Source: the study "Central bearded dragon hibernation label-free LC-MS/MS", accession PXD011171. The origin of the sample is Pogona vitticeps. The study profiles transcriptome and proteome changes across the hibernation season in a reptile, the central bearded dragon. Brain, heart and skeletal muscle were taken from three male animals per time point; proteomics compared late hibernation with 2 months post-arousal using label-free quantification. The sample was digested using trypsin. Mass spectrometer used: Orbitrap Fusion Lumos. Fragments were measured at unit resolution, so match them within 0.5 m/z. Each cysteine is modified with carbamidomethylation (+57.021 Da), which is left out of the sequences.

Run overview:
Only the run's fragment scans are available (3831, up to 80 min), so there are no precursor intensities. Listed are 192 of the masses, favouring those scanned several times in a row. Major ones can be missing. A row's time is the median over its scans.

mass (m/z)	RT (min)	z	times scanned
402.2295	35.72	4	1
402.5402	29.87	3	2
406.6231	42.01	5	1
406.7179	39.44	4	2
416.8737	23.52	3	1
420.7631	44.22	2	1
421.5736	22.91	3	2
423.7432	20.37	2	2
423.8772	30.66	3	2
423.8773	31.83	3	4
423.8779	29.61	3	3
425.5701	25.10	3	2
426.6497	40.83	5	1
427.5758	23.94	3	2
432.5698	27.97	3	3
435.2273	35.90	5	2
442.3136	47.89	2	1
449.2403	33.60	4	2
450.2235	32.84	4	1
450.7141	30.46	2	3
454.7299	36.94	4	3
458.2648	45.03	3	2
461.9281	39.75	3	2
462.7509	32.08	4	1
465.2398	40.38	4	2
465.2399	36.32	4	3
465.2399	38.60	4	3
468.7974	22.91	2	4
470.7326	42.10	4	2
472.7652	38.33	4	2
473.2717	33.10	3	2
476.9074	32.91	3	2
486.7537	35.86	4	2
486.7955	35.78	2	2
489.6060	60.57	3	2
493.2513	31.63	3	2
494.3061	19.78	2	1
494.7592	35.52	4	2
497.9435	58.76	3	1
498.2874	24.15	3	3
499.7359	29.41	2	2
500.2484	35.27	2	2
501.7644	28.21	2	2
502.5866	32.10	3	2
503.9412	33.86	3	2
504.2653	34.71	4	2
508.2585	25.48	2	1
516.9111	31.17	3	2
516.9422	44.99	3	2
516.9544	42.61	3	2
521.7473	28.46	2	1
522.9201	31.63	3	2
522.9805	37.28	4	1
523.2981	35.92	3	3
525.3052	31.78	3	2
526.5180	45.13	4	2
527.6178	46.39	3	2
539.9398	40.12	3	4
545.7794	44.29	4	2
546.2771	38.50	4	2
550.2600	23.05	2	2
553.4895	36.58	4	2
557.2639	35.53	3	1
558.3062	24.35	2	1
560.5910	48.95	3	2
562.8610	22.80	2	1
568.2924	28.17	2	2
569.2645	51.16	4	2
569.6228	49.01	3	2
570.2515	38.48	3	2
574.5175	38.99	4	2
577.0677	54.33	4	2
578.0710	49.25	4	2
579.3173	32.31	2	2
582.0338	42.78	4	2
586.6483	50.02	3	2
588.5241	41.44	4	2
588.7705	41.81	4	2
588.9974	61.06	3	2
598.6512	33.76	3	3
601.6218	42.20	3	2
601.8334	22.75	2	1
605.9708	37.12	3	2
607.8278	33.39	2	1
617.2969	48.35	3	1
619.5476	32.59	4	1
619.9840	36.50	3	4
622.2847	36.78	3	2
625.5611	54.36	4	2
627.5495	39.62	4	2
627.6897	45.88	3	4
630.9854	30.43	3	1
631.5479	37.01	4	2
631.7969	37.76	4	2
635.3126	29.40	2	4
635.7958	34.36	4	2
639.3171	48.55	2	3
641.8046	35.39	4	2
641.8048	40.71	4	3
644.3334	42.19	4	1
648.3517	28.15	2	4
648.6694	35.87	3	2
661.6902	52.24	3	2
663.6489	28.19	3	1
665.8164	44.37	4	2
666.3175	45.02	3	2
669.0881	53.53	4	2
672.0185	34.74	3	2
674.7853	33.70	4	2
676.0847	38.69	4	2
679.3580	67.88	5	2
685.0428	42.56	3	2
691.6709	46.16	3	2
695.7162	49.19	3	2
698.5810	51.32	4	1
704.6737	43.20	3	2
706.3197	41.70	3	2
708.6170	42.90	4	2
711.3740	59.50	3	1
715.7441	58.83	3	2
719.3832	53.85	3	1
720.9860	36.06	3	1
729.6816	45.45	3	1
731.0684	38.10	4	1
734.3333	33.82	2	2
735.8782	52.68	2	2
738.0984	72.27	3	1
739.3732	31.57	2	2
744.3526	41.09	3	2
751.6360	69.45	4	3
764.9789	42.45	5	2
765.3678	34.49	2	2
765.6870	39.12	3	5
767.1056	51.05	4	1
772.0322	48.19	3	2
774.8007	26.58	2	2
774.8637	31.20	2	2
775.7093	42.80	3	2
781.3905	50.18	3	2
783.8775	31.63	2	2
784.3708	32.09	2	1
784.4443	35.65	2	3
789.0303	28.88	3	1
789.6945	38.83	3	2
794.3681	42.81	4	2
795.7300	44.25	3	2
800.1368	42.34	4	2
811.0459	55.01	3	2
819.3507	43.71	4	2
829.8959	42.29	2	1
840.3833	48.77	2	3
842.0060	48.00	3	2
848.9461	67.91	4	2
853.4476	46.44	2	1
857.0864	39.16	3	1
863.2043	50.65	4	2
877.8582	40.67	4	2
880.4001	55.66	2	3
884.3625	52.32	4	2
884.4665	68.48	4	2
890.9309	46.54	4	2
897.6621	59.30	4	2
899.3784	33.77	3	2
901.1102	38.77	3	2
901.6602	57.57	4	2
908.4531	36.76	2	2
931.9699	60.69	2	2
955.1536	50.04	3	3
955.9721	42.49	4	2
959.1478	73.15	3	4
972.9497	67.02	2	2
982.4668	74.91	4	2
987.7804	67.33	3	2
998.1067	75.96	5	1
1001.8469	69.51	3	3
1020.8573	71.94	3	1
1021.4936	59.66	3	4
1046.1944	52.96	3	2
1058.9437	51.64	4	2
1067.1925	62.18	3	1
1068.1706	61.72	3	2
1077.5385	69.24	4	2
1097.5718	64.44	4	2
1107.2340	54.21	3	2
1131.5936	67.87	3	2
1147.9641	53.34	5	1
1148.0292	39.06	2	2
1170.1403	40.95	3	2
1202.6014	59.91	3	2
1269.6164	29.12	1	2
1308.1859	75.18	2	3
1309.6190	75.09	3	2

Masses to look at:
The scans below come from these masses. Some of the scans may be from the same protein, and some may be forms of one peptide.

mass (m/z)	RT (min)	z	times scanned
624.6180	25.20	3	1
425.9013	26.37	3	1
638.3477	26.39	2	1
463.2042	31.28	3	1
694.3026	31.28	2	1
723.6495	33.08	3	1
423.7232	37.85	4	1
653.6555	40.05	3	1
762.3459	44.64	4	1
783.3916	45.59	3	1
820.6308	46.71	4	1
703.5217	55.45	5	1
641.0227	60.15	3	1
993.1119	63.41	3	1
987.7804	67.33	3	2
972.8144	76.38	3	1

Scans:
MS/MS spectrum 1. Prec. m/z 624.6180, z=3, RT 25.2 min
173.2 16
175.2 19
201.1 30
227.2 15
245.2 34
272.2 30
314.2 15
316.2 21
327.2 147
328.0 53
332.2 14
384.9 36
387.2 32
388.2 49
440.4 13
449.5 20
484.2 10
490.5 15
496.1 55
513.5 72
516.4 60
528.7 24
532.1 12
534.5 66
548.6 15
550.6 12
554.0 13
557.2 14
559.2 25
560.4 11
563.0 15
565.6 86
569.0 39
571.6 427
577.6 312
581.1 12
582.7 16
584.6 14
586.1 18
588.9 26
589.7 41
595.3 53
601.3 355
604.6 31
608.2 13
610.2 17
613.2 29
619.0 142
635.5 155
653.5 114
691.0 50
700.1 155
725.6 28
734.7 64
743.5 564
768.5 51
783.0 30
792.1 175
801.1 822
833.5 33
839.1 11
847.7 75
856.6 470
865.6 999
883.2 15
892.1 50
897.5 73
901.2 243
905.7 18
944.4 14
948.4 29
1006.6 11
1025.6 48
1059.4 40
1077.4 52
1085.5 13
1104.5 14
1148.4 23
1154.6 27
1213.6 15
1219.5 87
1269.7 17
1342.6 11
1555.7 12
Top hit: AAEDSEDEKEDHKNVR (confidence 99%)
Identified fragments: 865.6 y14 2+; 801.1 y13 2+; 743.5 y12 2+; 856.6 y14-H2O 2+; 601.3 y15 3+ or b11-H2O 2+; 577.6 y14 3+ or y9 2+; 901.2 y15 2+; 792.1 y13-H2O 2+; 700.1 y11 2+; 635.5 y10 2+; 327.2 y5 2+; 619.0 precursor-H2O 3+; 653.5 y5; 1219.5 b11; 897.5 y7; 513.5 y8 2+; 516.4 y4; 768.5 y6; 691.0 y11-H2O 2+; 892.1 y15-H2O 2+; 388.2 y3; 1025.6 y8; 569.0 y9-H2O 2+; 387.2 b4; 272.2 b3; 1154.6 y9; 1269.7 y10; 1104.5 b10

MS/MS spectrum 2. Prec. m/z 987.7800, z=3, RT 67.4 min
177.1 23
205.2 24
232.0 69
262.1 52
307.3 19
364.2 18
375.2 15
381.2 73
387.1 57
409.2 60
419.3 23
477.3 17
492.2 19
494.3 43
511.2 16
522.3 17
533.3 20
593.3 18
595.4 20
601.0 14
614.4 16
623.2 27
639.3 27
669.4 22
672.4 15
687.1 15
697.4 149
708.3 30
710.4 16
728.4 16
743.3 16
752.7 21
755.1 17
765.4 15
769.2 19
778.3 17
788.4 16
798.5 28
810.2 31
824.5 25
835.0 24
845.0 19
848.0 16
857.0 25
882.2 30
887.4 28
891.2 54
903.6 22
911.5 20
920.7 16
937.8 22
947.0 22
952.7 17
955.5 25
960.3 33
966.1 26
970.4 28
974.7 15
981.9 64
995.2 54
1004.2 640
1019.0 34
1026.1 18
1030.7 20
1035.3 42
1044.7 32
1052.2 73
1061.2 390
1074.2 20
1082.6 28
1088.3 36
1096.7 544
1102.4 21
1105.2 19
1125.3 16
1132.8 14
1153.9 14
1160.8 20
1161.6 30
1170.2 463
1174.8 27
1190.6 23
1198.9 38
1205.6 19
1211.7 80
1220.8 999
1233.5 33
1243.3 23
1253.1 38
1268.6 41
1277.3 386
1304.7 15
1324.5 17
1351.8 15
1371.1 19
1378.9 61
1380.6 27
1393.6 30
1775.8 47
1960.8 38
Top hit: GFGFITFANPENASDAMRAMNGESVDGR (confidence 99%)
Identified fragments: 1220.8 y23 2+; 1004.2 y19 2+; 1096.7 y21 2+; 1170.2 y22 2+; 1061.2 y20 2+; 1277.3 y24 2+; 697.4 y13 2+; 232.0 y2; 409.2 b4; 262.1 b3; 1035.3 y10; 1393.6 y13; 798.5 y15 2+; 623.2 b6; 177.1 a2

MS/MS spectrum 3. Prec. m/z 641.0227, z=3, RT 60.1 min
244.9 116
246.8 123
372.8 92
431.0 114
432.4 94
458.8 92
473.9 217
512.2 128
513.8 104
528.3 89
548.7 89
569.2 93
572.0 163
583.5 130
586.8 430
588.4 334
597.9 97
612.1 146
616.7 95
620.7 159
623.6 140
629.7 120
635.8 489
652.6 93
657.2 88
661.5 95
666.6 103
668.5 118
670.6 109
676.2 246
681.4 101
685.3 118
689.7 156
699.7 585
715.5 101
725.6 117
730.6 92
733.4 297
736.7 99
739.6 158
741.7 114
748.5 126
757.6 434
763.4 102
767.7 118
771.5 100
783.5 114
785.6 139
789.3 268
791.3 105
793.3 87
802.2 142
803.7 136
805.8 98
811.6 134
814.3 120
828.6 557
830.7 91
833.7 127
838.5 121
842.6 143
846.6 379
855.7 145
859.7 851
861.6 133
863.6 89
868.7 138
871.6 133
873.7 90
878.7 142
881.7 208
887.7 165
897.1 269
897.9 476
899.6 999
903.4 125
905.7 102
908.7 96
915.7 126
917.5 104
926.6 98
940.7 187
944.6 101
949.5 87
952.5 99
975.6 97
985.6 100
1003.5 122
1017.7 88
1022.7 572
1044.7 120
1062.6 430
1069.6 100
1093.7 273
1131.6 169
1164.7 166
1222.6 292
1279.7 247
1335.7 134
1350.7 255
Top hit: KTDILADAAYCILTKPK (confidence 99%)
Identified fragments: 899.6 b9; 859.7 y7; 699.7 y6; 1022.7 y8; 828.6 b8; 757.6 b7; 1062.6 b10; 846.6 y15 2+; 1222.6 b11; 1093.7 y9; 897.1 y16 2+; 789.3 y14 2+; 1350.7 y12; 1279.7 y11; 676.2 y12 2+; 1164.7 y10; 612.1 b11 2+; 842.6 y7-NH3; 1335.7 b12; 512.2 y8 2+; 668.5 b12 2+

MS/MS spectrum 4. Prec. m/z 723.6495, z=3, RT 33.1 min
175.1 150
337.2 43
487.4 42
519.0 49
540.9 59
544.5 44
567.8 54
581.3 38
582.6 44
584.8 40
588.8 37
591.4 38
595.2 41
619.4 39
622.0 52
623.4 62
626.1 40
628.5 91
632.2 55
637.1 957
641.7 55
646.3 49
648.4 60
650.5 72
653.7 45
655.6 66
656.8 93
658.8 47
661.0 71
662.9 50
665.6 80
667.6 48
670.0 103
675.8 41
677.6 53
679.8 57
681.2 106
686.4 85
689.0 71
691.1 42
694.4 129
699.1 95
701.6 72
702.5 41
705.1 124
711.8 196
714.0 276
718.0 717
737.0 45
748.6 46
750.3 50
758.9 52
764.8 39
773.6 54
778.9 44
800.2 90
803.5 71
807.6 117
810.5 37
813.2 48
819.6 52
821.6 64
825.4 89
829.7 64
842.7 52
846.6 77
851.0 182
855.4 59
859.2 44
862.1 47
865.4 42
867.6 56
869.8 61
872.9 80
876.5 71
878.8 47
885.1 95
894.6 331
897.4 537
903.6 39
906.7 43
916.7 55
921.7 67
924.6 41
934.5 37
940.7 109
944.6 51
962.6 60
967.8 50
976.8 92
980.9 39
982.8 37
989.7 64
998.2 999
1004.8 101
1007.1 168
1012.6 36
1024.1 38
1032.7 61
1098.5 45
Top hit: SGGYSSSRDYGRSQGGYNDR (confidence 98%)
Identified fragments: 998.2 b19 2+; 637.1 y11 2+; 718.0 precursor-H2O 3+; 897.4 b9; 175.1 y1; 694.4 y12 2+; 940.7 b18 2+; 681.2 y6; 656.8 y17 3+; 628.5 b12-H2O 2+ or y11-NH3 2+; 626.1 b7

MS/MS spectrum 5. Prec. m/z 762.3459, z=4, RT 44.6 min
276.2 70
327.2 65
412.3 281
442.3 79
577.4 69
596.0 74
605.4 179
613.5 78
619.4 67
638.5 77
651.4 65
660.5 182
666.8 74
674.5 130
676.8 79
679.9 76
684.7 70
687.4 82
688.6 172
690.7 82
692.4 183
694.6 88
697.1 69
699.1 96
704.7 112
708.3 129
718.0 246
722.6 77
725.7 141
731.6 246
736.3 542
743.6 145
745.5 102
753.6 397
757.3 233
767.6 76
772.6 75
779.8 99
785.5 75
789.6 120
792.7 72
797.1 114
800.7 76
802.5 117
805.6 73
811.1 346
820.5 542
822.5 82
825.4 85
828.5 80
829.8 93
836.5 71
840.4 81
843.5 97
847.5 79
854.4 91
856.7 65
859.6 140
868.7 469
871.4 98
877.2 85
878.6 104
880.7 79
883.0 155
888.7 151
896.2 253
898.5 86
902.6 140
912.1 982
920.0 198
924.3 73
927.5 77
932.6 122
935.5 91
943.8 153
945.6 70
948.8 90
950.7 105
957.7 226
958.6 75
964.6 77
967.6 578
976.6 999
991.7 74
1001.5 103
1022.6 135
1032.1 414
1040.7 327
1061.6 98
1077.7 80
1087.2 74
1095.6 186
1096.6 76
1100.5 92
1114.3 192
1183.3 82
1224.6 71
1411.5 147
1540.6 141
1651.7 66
Top hit: KVVDYSQFQESDDADEEYGRDSAPPAK (confidence 99%)
Identified fragments: 976.6 y18 2+; 912.1 y17 2+; 967.6 b8; 820.5 b7; 868.7 y16 2+; 753.6 y14 2+; 811.1 y15 2+; 1040.7 y19 2+; 412.3 y4; 718.0 y13 2+; 920.0 b16-H2O 2+; 1114.3 y20 2+; 1095.6 b9; 692.4 b6; 660.5 y12 2+; 605.4 b5; 859.6 y16-H2O 2+; 802.5 b7-H2O; 1061.6 y10; 898.5 y9; 1077.7 b9-H2O; 442.3 b4; 1096.6 b9 13C; 596.0 y11 2+; 1224.6 b10; 577.4 a5; 327.2 b3

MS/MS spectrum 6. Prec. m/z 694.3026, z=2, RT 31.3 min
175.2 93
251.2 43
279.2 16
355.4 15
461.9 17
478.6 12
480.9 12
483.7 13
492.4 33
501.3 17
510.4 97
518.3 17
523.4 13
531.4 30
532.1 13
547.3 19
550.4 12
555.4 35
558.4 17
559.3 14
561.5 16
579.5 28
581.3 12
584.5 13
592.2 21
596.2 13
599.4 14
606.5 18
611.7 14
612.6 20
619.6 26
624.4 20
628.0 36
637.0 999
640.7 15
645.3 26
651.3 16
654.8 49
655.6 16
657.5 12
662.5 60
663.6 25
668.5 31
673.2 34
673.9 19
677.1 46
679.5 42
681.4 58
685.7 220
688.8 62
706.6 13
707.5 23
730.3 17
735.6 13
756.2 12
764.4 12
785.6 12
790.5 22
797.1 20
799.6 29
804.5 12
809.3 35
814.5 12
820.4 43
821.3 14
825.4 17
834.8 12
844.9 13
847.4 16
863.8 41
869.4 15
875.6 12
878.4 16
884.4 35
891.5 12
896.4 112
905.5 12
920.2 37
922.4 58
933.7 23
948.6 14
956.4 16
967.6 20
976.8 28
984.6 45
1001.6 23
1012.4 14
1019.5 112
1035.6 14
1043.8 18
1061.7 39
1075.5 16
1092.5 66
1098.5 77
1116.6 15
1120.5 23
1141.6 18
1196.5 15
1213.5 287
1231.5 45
Against scan 4, the neutral mass is about 781.34 Da lighter. Recurring here: scan 4's y1, y6 and y11 2+.
Top hit: DYGRSQGGYNDR (confidence 99%)
Identified fragments: 637.0 y11 2+; 1213.5 b11; 685.7 precursor-H2O 2+; 896.4 y8; 175.2 y1; 1098.5 b10; 1092.5 y10-NH3; 681.4 y6; 984.6 b9; 251.2 a2; 809.3 y7; 555.4 y10 2+; 492.4 b4; 707.5 b6

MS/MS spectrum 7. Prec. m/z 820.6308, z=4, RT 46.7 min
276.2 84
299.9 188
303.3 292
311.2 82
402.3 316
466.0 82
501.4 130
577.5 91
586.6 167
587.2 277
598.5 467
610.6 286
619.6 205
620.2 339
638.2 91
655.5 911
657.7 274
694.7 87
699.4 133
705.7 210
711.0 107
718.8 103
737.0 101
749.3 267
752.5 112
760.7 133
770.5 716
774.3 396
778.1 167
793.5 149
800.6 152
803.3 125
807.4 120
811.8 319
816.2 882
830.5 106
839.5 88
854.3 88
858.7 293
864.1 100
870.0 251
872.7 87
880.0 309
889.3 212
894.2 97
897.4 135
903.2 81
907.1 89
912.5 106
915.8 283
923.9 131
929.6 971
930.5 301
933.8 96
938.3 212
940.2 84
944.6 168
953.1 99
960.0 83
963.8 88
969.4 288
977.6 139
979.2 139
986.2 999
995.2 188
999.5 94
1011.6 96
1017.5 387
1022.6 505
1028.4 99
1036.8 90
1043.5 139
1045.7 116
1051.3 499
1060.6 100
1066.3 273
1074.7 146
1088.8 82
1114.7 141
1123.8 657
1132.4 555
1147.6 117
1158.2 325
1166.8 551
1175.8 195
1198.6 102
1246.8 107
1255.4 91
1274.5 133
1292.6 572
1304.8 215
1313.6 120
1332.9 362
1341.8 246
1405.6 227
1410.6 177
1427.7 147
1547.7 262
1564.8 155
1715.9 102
Top hit: QSCSQERPQNLVHPNVICDSCDGPVVGAR (confidence 99%)
Identified fragments: 655.5 y7; 816.2 precursor-H2O 4+; 770.5 y8; 1292.6 y12; 1132.4 b19 2+ or y11; 1166.8 b20-H2O 2+; 1022.6 y27 3+; 1051.3 y28 3+; 598.5 y6; 1017.5 y10; 1332.9 b23-H2O 2+; 402.3 y4; 930.5 y9; 858.7 y16 2+; 303.3 y3; 1341.8 b23 2+; 1405.6 y13; 938.3 b16 2+; 1175.8 b20 2+; 299.9 y6 2+; 1564.8 b13; 1427.7 b12; 1074.7 b18 2+; 1274.5 y12-H2O; 501.4 y5; 752.5 y8-H2O; 1198.6 b10-NH3; 1715.9 y16; 999.5 y10-H2O; 940.2 y25 3+; 466.0 y9 2+

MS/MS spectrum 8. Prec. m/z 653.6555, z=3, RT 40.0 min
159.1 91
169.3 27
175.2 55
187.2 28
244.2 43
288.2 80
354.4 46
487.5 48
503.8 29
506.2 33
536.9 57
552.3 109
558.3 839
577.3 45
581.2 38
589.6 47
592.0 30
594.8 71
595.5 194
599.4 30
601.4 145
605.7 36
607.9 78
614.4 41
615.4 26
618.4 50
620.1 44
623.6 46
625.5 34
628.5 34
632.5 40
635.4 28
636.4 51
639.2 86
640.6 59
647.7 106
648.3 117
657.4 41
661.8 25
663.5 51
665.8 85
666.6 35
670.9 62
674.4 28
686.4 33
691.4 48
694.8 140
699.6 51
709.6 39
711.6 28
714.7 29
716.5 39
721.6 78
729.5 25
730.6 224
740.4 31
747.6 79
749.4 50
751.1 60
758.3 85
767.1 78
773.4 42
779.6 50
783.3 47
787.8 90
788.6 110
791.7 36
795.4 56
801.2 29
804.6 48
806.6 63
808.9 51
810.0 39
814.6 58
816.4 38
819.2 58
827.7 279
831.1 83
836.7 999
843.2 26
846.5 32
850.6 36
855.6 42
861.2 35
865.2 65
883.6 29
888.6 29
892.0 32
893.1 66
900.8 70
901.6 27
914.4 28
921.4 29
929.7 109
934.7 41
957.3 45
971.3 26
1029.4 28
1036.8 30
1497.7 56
Top hit: TGEPDEEEGTLRNSIRR (confidence 99%)
Identified fragments: 836.7 y14 2+; 558.3 y14 3+; 827.7 y14-H2O 2+; 730.6 y12 2+; 929.7 y16 2+; 647.7 precursor-H2O 3+; 159.1 b2; 787.8 y13 2+; 758.3 b7 or b14 2+; 665.8 y11 2+; 288.2 b3; 536.9 y9 2+; 175.2 y1

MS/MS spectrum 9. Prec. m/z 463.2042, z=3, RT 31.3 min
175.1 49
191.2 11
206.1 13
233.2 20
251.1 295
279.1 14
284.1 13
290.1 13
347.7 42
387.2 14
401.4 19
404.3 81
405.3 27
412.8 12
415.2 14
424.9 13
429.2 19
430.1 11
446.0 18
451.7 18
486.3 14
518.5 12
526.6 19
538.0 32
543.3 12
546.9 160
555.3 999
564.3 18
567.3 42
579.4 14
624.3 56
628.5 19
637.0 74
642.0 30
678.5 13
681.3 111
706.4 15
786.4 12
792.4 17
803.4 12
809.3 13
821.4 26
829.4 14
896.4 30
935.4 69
Same neutral mass as scan 6, in a different charge state and at about the same time. Shared peaks include scan 6's y1, y6, y8, y10 2+ and y11 2+.
Top hit: DYGRSQGGYNDR (confidence 99%)
Identified fragments: 555.3 y10 2+; 251.1 a2; 681.3 y6; 404.3 y3; 637.0 y11 2+; 624.3 y5; 175.1 y1; 567.3 y4; 896.4 y8; 821.4 b8

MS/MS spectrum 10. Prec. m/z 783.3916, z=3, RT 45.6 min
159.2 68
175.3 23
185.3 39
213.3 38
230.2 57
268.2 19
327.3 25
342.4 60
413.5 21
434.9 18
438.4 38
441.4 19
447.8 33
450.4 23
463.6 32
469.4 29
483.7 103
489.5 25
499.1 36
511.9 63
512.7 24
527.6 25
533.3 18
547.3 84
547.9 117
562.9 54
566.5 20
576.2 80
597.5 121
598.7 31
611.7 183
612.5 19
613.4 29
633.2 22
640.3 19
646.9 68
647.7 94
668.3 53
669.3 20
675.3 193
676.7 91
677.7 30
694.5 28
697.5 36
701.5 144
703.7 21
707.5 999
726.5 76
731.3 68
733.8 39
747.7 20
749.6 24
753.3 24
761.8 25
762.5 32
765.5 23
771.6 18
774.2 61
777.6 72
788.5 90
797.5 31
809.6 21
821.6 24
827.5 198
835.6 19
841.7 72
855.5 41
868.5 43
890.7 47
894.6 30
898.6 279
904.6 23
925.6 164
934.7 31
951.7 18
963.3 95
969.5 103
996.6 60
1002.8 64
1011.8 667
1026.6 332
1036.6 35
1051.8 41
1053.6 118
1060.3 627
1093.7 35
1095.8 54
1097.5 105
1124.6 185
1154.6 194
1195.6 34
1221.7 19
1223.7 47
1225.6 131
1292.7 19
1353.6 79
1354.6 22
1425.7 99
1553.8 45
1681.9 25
Top hit: SAAPPGADKKAEAGAGAATEFQFR (confidence 99%)
Identified fragments: 707.5 y21 3+; 1011.8 y20 2+; 1060.3 y21 2+; 1026.6 y9; 898.6 y7; 827.5 y6; 1154.6 y11; 925.6 y18-H2O 2+; 1225.6 y12; 597.5 y4 or b13 2+; 1097.5 y10; 969.5 y8; 1425.7 y14; 963.3 y19 2+; 676.7 b22 3+; 726.5 y5; 841.7 y16 2+; 159.2 b2; 230.2 b3; 1095.8 y22 2+; 1553.8 y15; 934.7 y18 2+; 613.4 y12 2+; 1681.9 y16; 327.3 b4; 450.4 y3; 175.3 y1

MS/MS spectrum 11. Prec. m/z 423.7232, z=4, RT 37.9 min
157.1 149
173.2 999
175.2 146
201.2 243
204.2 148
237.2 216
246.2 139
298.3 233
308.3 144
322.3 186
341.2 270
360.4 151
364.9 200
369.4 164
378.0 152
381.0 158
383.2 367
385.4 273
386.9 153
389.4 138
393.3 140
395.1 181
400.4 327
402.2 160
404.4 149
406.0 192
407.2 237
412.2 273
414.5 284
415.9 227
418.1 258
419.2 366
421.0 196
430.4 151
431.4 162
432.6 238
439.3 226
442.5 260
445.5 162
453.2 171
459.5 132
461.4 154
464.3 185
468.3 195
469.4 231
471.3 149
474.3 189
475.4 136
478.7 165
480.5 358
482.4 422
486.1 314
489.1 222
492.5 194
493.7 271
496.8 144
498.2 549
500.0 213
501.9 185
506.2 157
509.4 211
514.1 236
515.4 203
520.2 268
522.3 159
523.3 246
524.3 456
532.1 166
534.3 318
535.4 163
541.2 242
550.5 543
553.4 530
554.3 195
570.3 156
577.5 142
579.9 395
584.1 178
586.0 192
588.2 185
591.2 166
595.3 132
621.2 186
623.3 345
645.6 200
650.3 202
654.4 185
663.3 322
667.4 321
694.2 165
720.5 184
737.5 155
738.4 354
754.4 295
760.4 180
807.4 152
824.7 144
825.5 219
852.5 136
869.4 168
Top hit: TVAIHSDVDSNAVHVK (confidence 99%)
Identified fragments: 173.2 a2; 498.2 y14 3+; 553.4 y5; 482.4 y4; 383.2 y3; 419.2 precursor-H2O 4+; 667.4 y6; 754.4 y7; 412.2 b8 2+; 201.2 b2; 650.3 y6-NH3; 554.3 y5 13C; 586.0 y11 2+; 464.3 y4-H2O; 654.4 y12 2+; 869.4 y8; 522.3 b5; 570.3 b11 2+; 737.5 y7-NH3 or y14-H2O 2+; 246.2 y2

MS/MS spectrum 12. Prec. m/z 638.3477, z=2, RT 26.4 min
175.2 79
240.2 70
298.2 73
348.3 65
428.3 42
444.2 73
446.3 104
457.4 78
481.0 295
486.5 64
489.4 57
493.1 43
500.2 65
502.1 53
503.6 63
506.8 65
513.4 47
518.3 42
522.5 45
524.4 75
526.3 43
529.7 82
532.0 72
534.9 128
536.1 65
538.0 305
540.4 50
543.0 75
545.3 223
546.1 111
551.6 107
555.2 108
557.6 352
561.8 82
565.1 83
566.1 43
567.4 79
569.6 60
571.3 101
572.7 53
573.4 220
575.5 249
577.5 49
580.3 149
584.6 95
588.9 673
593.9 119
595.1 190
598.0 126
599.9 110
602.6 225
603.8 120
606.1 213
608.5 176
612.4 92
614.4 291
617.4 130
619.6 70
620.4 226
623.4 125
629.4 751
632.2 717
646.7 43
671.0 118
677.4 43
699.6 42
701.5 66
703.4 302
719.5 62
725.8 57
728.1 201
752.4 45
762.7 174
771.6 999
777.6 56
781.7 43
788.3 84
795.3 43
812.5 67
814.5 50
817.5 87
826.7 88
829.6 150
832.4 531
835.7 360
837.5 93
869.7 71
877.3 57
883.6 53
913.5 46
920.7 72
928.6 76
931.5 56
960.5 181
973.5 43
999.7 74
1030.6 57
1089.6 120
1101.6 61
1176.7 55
Top hit: VSEKEKETVAR (confidence 99%)
Identified fragments: 629.4 precursor-H2O 2+; 588.9 y10 2+; 832.4 y7; 703.4 y6; 481.0 y8 2+; 575.5 y5; 545.3 y9 2+ or a5; 573.4 b5; 960.5 y8; 1089.6 y9; 555.2 b5-H2O; 446.3 y4; 175.2 y1; 444.2 b4; 298.2 b3-H2O; 812.5 b7-H2O; 701.5 b6; 1101.6 b10; 1030.6 b9; 931.5 b8; 1176.7 y10; 814.5 y7-H2O; 913.5 b8-H2O; 428.3 y4-H2O

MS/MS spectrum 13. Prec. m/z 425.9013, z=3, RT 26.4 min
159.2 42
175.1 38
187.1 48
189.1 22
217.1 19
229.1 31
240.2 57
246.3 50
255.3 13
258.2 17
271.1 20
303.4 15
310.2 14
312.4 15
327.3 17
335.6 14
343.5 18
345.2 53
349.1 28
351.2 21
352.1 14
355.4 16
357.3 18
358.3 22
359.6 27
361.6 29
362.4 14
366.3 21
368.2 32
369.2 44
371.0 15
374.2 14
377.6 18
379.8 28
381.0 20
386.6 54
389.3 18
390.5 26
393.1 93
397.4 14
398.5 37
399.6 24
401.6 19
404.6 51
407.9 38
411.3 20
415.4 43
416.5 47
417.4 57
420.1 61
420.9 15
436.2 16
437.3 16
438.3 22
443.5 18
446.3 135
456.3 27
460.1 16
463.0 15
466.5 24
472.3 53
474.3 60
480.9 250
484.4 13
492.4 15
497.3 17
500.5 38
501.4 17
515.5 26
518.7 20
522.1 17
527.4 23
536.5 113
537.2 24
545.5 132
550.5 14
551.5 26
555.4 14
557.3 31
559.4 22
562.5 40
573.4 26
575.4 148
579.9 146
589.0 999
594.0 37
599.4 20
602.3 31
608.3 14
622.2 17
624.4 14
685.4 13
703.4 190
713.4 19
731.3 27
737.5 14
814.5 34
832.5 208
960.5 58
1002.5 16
Same neutral mass as scan 12, in a different charge state and at about the same time. The peaks in common include that scan's y1, y4, y5, y6, y7, y8, y8 2+ and y10 2+.
Top hit: VSEKEKETVAR (confidence 99%)
Identified fragments: 589.0 y10 2+; 480.9 y8 2+; 832.5 y7; 703.4 y6; 575.4 y5; 579.9 y10-H2O 2+; 446.3 y4; 545.5 y9 2+; 536.5 y9-H2O 2+; 393.1 y10 3+; 960.5 y8; 345.2 y3; 246.3 y2; 187.1 b2; 159.2 a2; 175.1 y1; 814.5 y7-H2O; 557.3 y5-H2O; 573.4 b5; 551.5 b10 2+; 351.2 b6 2+

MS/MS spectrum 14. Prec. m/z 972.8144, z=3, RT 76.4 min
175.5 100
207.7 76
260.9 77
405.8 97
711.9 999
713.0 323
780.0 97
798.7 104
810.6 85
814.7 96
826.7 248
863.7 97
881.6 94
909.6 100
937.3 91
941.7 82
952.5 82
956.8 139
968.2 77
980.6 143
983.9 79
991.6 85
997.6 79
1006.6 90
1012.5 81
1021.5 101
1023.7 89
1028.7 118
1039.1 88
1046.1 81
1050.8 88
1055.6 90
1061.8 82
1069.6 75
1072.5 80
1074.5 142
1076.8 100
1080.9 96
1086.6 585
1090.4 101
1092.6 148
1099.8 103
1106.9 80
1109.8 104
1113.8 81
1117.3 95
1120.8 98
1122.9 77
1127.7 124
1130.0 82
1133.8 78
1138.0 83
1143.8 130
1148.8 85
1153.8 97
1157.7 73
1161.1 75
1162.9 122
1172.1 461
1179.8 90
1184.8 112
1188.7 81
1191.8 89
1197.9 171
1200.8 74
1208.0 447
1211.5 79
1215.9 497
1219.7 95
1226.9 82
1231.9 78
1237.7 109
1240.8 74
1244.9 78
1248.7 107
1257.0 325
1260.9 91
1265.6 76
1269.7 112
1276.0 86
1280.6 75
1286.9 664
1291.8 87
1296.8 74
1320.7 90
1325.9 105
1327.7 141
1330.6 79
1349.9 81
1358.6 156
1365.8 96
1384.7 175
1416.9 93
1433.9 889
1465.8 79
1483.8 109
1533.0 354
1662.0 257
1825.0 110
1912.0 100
Top hit: TVGM(+15.99)VAGDEESYEVFAEIFDPVIKVR (confidence 99%)
Identified fragments: 1433.9 y12; 1286.9 y11; 1086.6 y9; 1215.9 y10; 1172.1 y20 2+; 1533.0 y13; 1257.0 y22 2+; 1662.0 y14; 826.7 y7; 1384.7 b13; 1092.6 b11; 1074.5 b11-H2O; 956.8 y16 2+; 1825.0 y15; 1483.8 b14; 1021.5 y17 2+; 1912.0 y16; 1076.8 y18-H2O 2+; 1416.9 y12-NH3; 1349.9 y24-H2O 2+; 1046.1 b19 2+; 1330.6 y23 2+; 1465.8 b14-H2O

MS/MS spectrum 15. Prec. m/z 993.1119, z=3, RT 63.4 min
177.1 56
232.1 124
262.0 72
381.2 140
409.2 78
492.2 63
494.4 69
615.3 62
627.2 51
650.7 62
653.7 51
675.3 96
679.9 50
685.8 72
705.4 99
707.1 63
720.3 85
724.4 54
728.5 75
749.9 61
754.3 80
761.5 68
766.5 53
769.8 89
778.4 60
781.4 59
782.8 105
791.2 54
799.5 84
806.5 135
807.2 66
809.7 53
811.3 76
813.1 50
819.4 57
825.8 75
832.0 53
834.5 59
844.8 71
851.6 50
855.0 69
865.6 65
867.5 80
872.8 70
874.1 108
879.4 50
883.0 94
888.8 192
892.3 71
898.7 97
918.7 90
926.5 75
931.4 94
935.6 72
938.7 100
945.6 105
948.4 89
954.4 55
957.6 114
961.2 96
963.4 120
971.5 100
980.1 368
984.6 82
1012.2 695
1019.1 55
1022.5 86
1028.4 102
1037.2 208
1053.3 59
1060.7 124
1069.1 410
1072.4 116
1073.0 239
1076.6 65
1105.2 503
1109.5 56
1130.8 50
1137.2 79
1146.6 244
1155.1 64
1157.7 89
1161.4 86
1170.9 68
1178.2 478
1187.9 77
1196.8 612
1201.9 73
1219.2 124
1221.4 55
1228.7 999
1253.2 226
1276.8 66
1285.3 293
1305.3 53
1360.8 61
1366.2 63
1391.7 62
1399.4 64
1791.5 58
Compared with scan 2, this peptide measures about 16.00 Da heavier. The peaks in common include that scan's b3, b4 and y2. Shifted by that mass, divided by the ion's charge: scan 2's y13 2+ to 705.4, y15 2+ to 806.5, y19 2+ to 1012.2, y20 2+ to 1069.1, y22 2+ to 1178.2.
Top hit: GFGFITFANPENASDAMRAM(+15.99)NGESVDGR (confidence 65%) / GFGFITFANPENASDAM(+15.99)RAMNGESVDGR (confidence 20%)
The peaks do not settle the modification site.
Identified fragments for the leading candidate: 1228.7 y23 2+; 1012.2 y19 2+; 1178.2 y22 2+; 1069.1 y20 2+; 980.1 y9; 1285.3 y24 2+; 1073.0 b20 2+; 381.2 a4; 806.5 y15 2+; 232.1 y2; 963.4 y18 2+ or y9-NH3; 705.4 y13 2+; 898.7 y17 2+; 675.3 y19 3+; 754.3 y14-NH3 2+ or y14-H2O 2+; 409.2 b4; 262.0 b3; 1391.7 y13-H2O; 177.1 a2

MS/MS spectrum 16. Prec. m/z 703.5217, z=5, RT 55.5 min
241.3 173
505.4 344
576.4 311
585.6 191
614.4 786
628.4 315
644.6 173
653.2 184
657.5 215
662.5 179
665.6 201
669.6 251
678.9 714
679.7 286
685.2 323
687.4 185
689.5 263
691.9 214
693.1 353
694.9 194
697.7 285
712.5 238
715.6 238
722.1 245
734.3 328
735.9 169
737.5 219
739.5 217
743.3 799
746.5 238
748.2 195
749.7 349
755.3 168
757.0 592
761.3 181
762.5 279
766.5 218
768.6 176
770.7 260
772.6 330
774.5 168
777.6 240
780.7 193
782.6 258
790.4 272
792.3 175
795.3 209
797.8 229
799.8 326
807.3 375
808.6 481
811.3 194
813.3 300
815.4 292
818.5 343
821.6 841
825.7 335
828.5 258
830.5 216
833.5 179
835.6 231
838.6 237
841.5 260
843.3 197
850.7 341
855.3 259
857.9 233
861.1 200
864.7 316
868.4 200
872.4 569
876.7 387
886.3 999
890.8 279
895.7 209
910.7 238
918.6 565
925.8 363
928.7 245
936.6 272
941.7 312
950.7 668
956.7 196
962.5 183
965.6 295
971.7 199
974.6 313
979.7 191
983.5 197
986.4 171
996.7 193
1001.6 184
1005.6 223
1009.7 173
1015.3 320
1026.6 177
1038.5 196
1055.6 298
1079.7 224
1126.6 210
Top hit: VTSFRDLVHAQEEEEEEEEGQRFYAGGSER (confidence 99%)
Identified fragments: 886.3 y8 or b15 2+; 821.6 b14 2+; 950.7 b16 2+; 757.0 b13 2+; 872.4 y15 2+; 918.6 b8; 505.4 y5; 1015.3 b17 2+; 576.4 y6; 1055.6 b9; 1079.7 b18 2+; 739.5 y7; 1126.6 b10; 1001.6 y17 2+

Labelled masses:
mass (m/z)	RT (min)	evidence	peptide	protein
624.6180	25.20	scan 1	AAEDSEDEKEDHKNVR	NUCKS1
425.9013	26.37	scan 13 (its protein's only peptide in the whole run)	VSEKEKETVAR	STX12 (rests on one peptide)
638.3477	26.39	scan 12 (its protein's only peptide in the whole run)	VSEKEKETVAR	STX12 (rests on one peptide)
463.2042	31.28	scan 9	DYGRSQGGYNDR	RNA-binding protein 3 (A0A6J0TXJ0)
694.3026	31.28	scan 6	DYGRSQGGYNDR	RNA-binding protein 3 (A0A6J0TXJ0)
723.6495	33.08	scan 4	SGGYSSSRDYGRSQGGYNDR	RNA-binding protein 3 (A0A6J0TXJ0)
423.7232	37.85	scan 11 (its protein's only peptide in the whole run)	TVAIHSDVDSNAVHVK	PCCA (rests on one peptide)
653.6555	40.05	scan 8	TGEPDEEEGTLRNSIRR	FXYD domain-containing ion transport regulator (A0A6J0VC83)
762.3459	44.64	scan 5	KVVDYSQFQESDDADEEYGRDSAPPAK	NUCKS1
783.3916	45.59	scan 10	SAAPPGADKKAEAGAGAATEFQFR	RPS10
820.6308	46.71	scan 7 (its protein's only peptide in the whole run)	QSCSQERPQNLVHPNVICDSCDGPVVGAR	SQSTM1 (rests on one peptide)
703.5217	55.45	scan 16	VTSFRDLVHAQEEEEEEEEGQRFYAGGSER	NSFL1C
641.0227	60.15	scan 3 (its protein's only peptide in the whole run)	KTDILADAAYCILTKPK	HSDL2 (rests on one peptide)
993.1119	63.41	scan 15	GFGFITFANPENASDAMRAM(+15.99)NGESVDGR (site uncertain)	RNA-binding protein 3 (A0A6J0TXJ0)
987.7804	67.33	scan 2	GFGFITFANPENASDAMRAMNGESVDGR	RNA-binding protein 3 (A0A6J0TXJ0)
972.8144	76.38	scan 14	TVGM(+15.99)VAGDEESYEVFAEIFDPVIKVR	CKMT2

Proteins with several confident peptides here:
- Scans 1 and 5: 2 peptides of Nuclear ubiquitous casein and cyclin-dependent kinase substrate 1 isoform X1 (NUCKS1, A0A6J0U226). These scans cover residues 9-35 and 124-139 of its 292 residues.
- Scans 2, 4, 6, 9 and 15: 3 peptides of RNA-binding protein 3 (LOC110081131, A0A6J0TXJ0). These scans cover residues 48-75 and 120-139 of its 152 residues.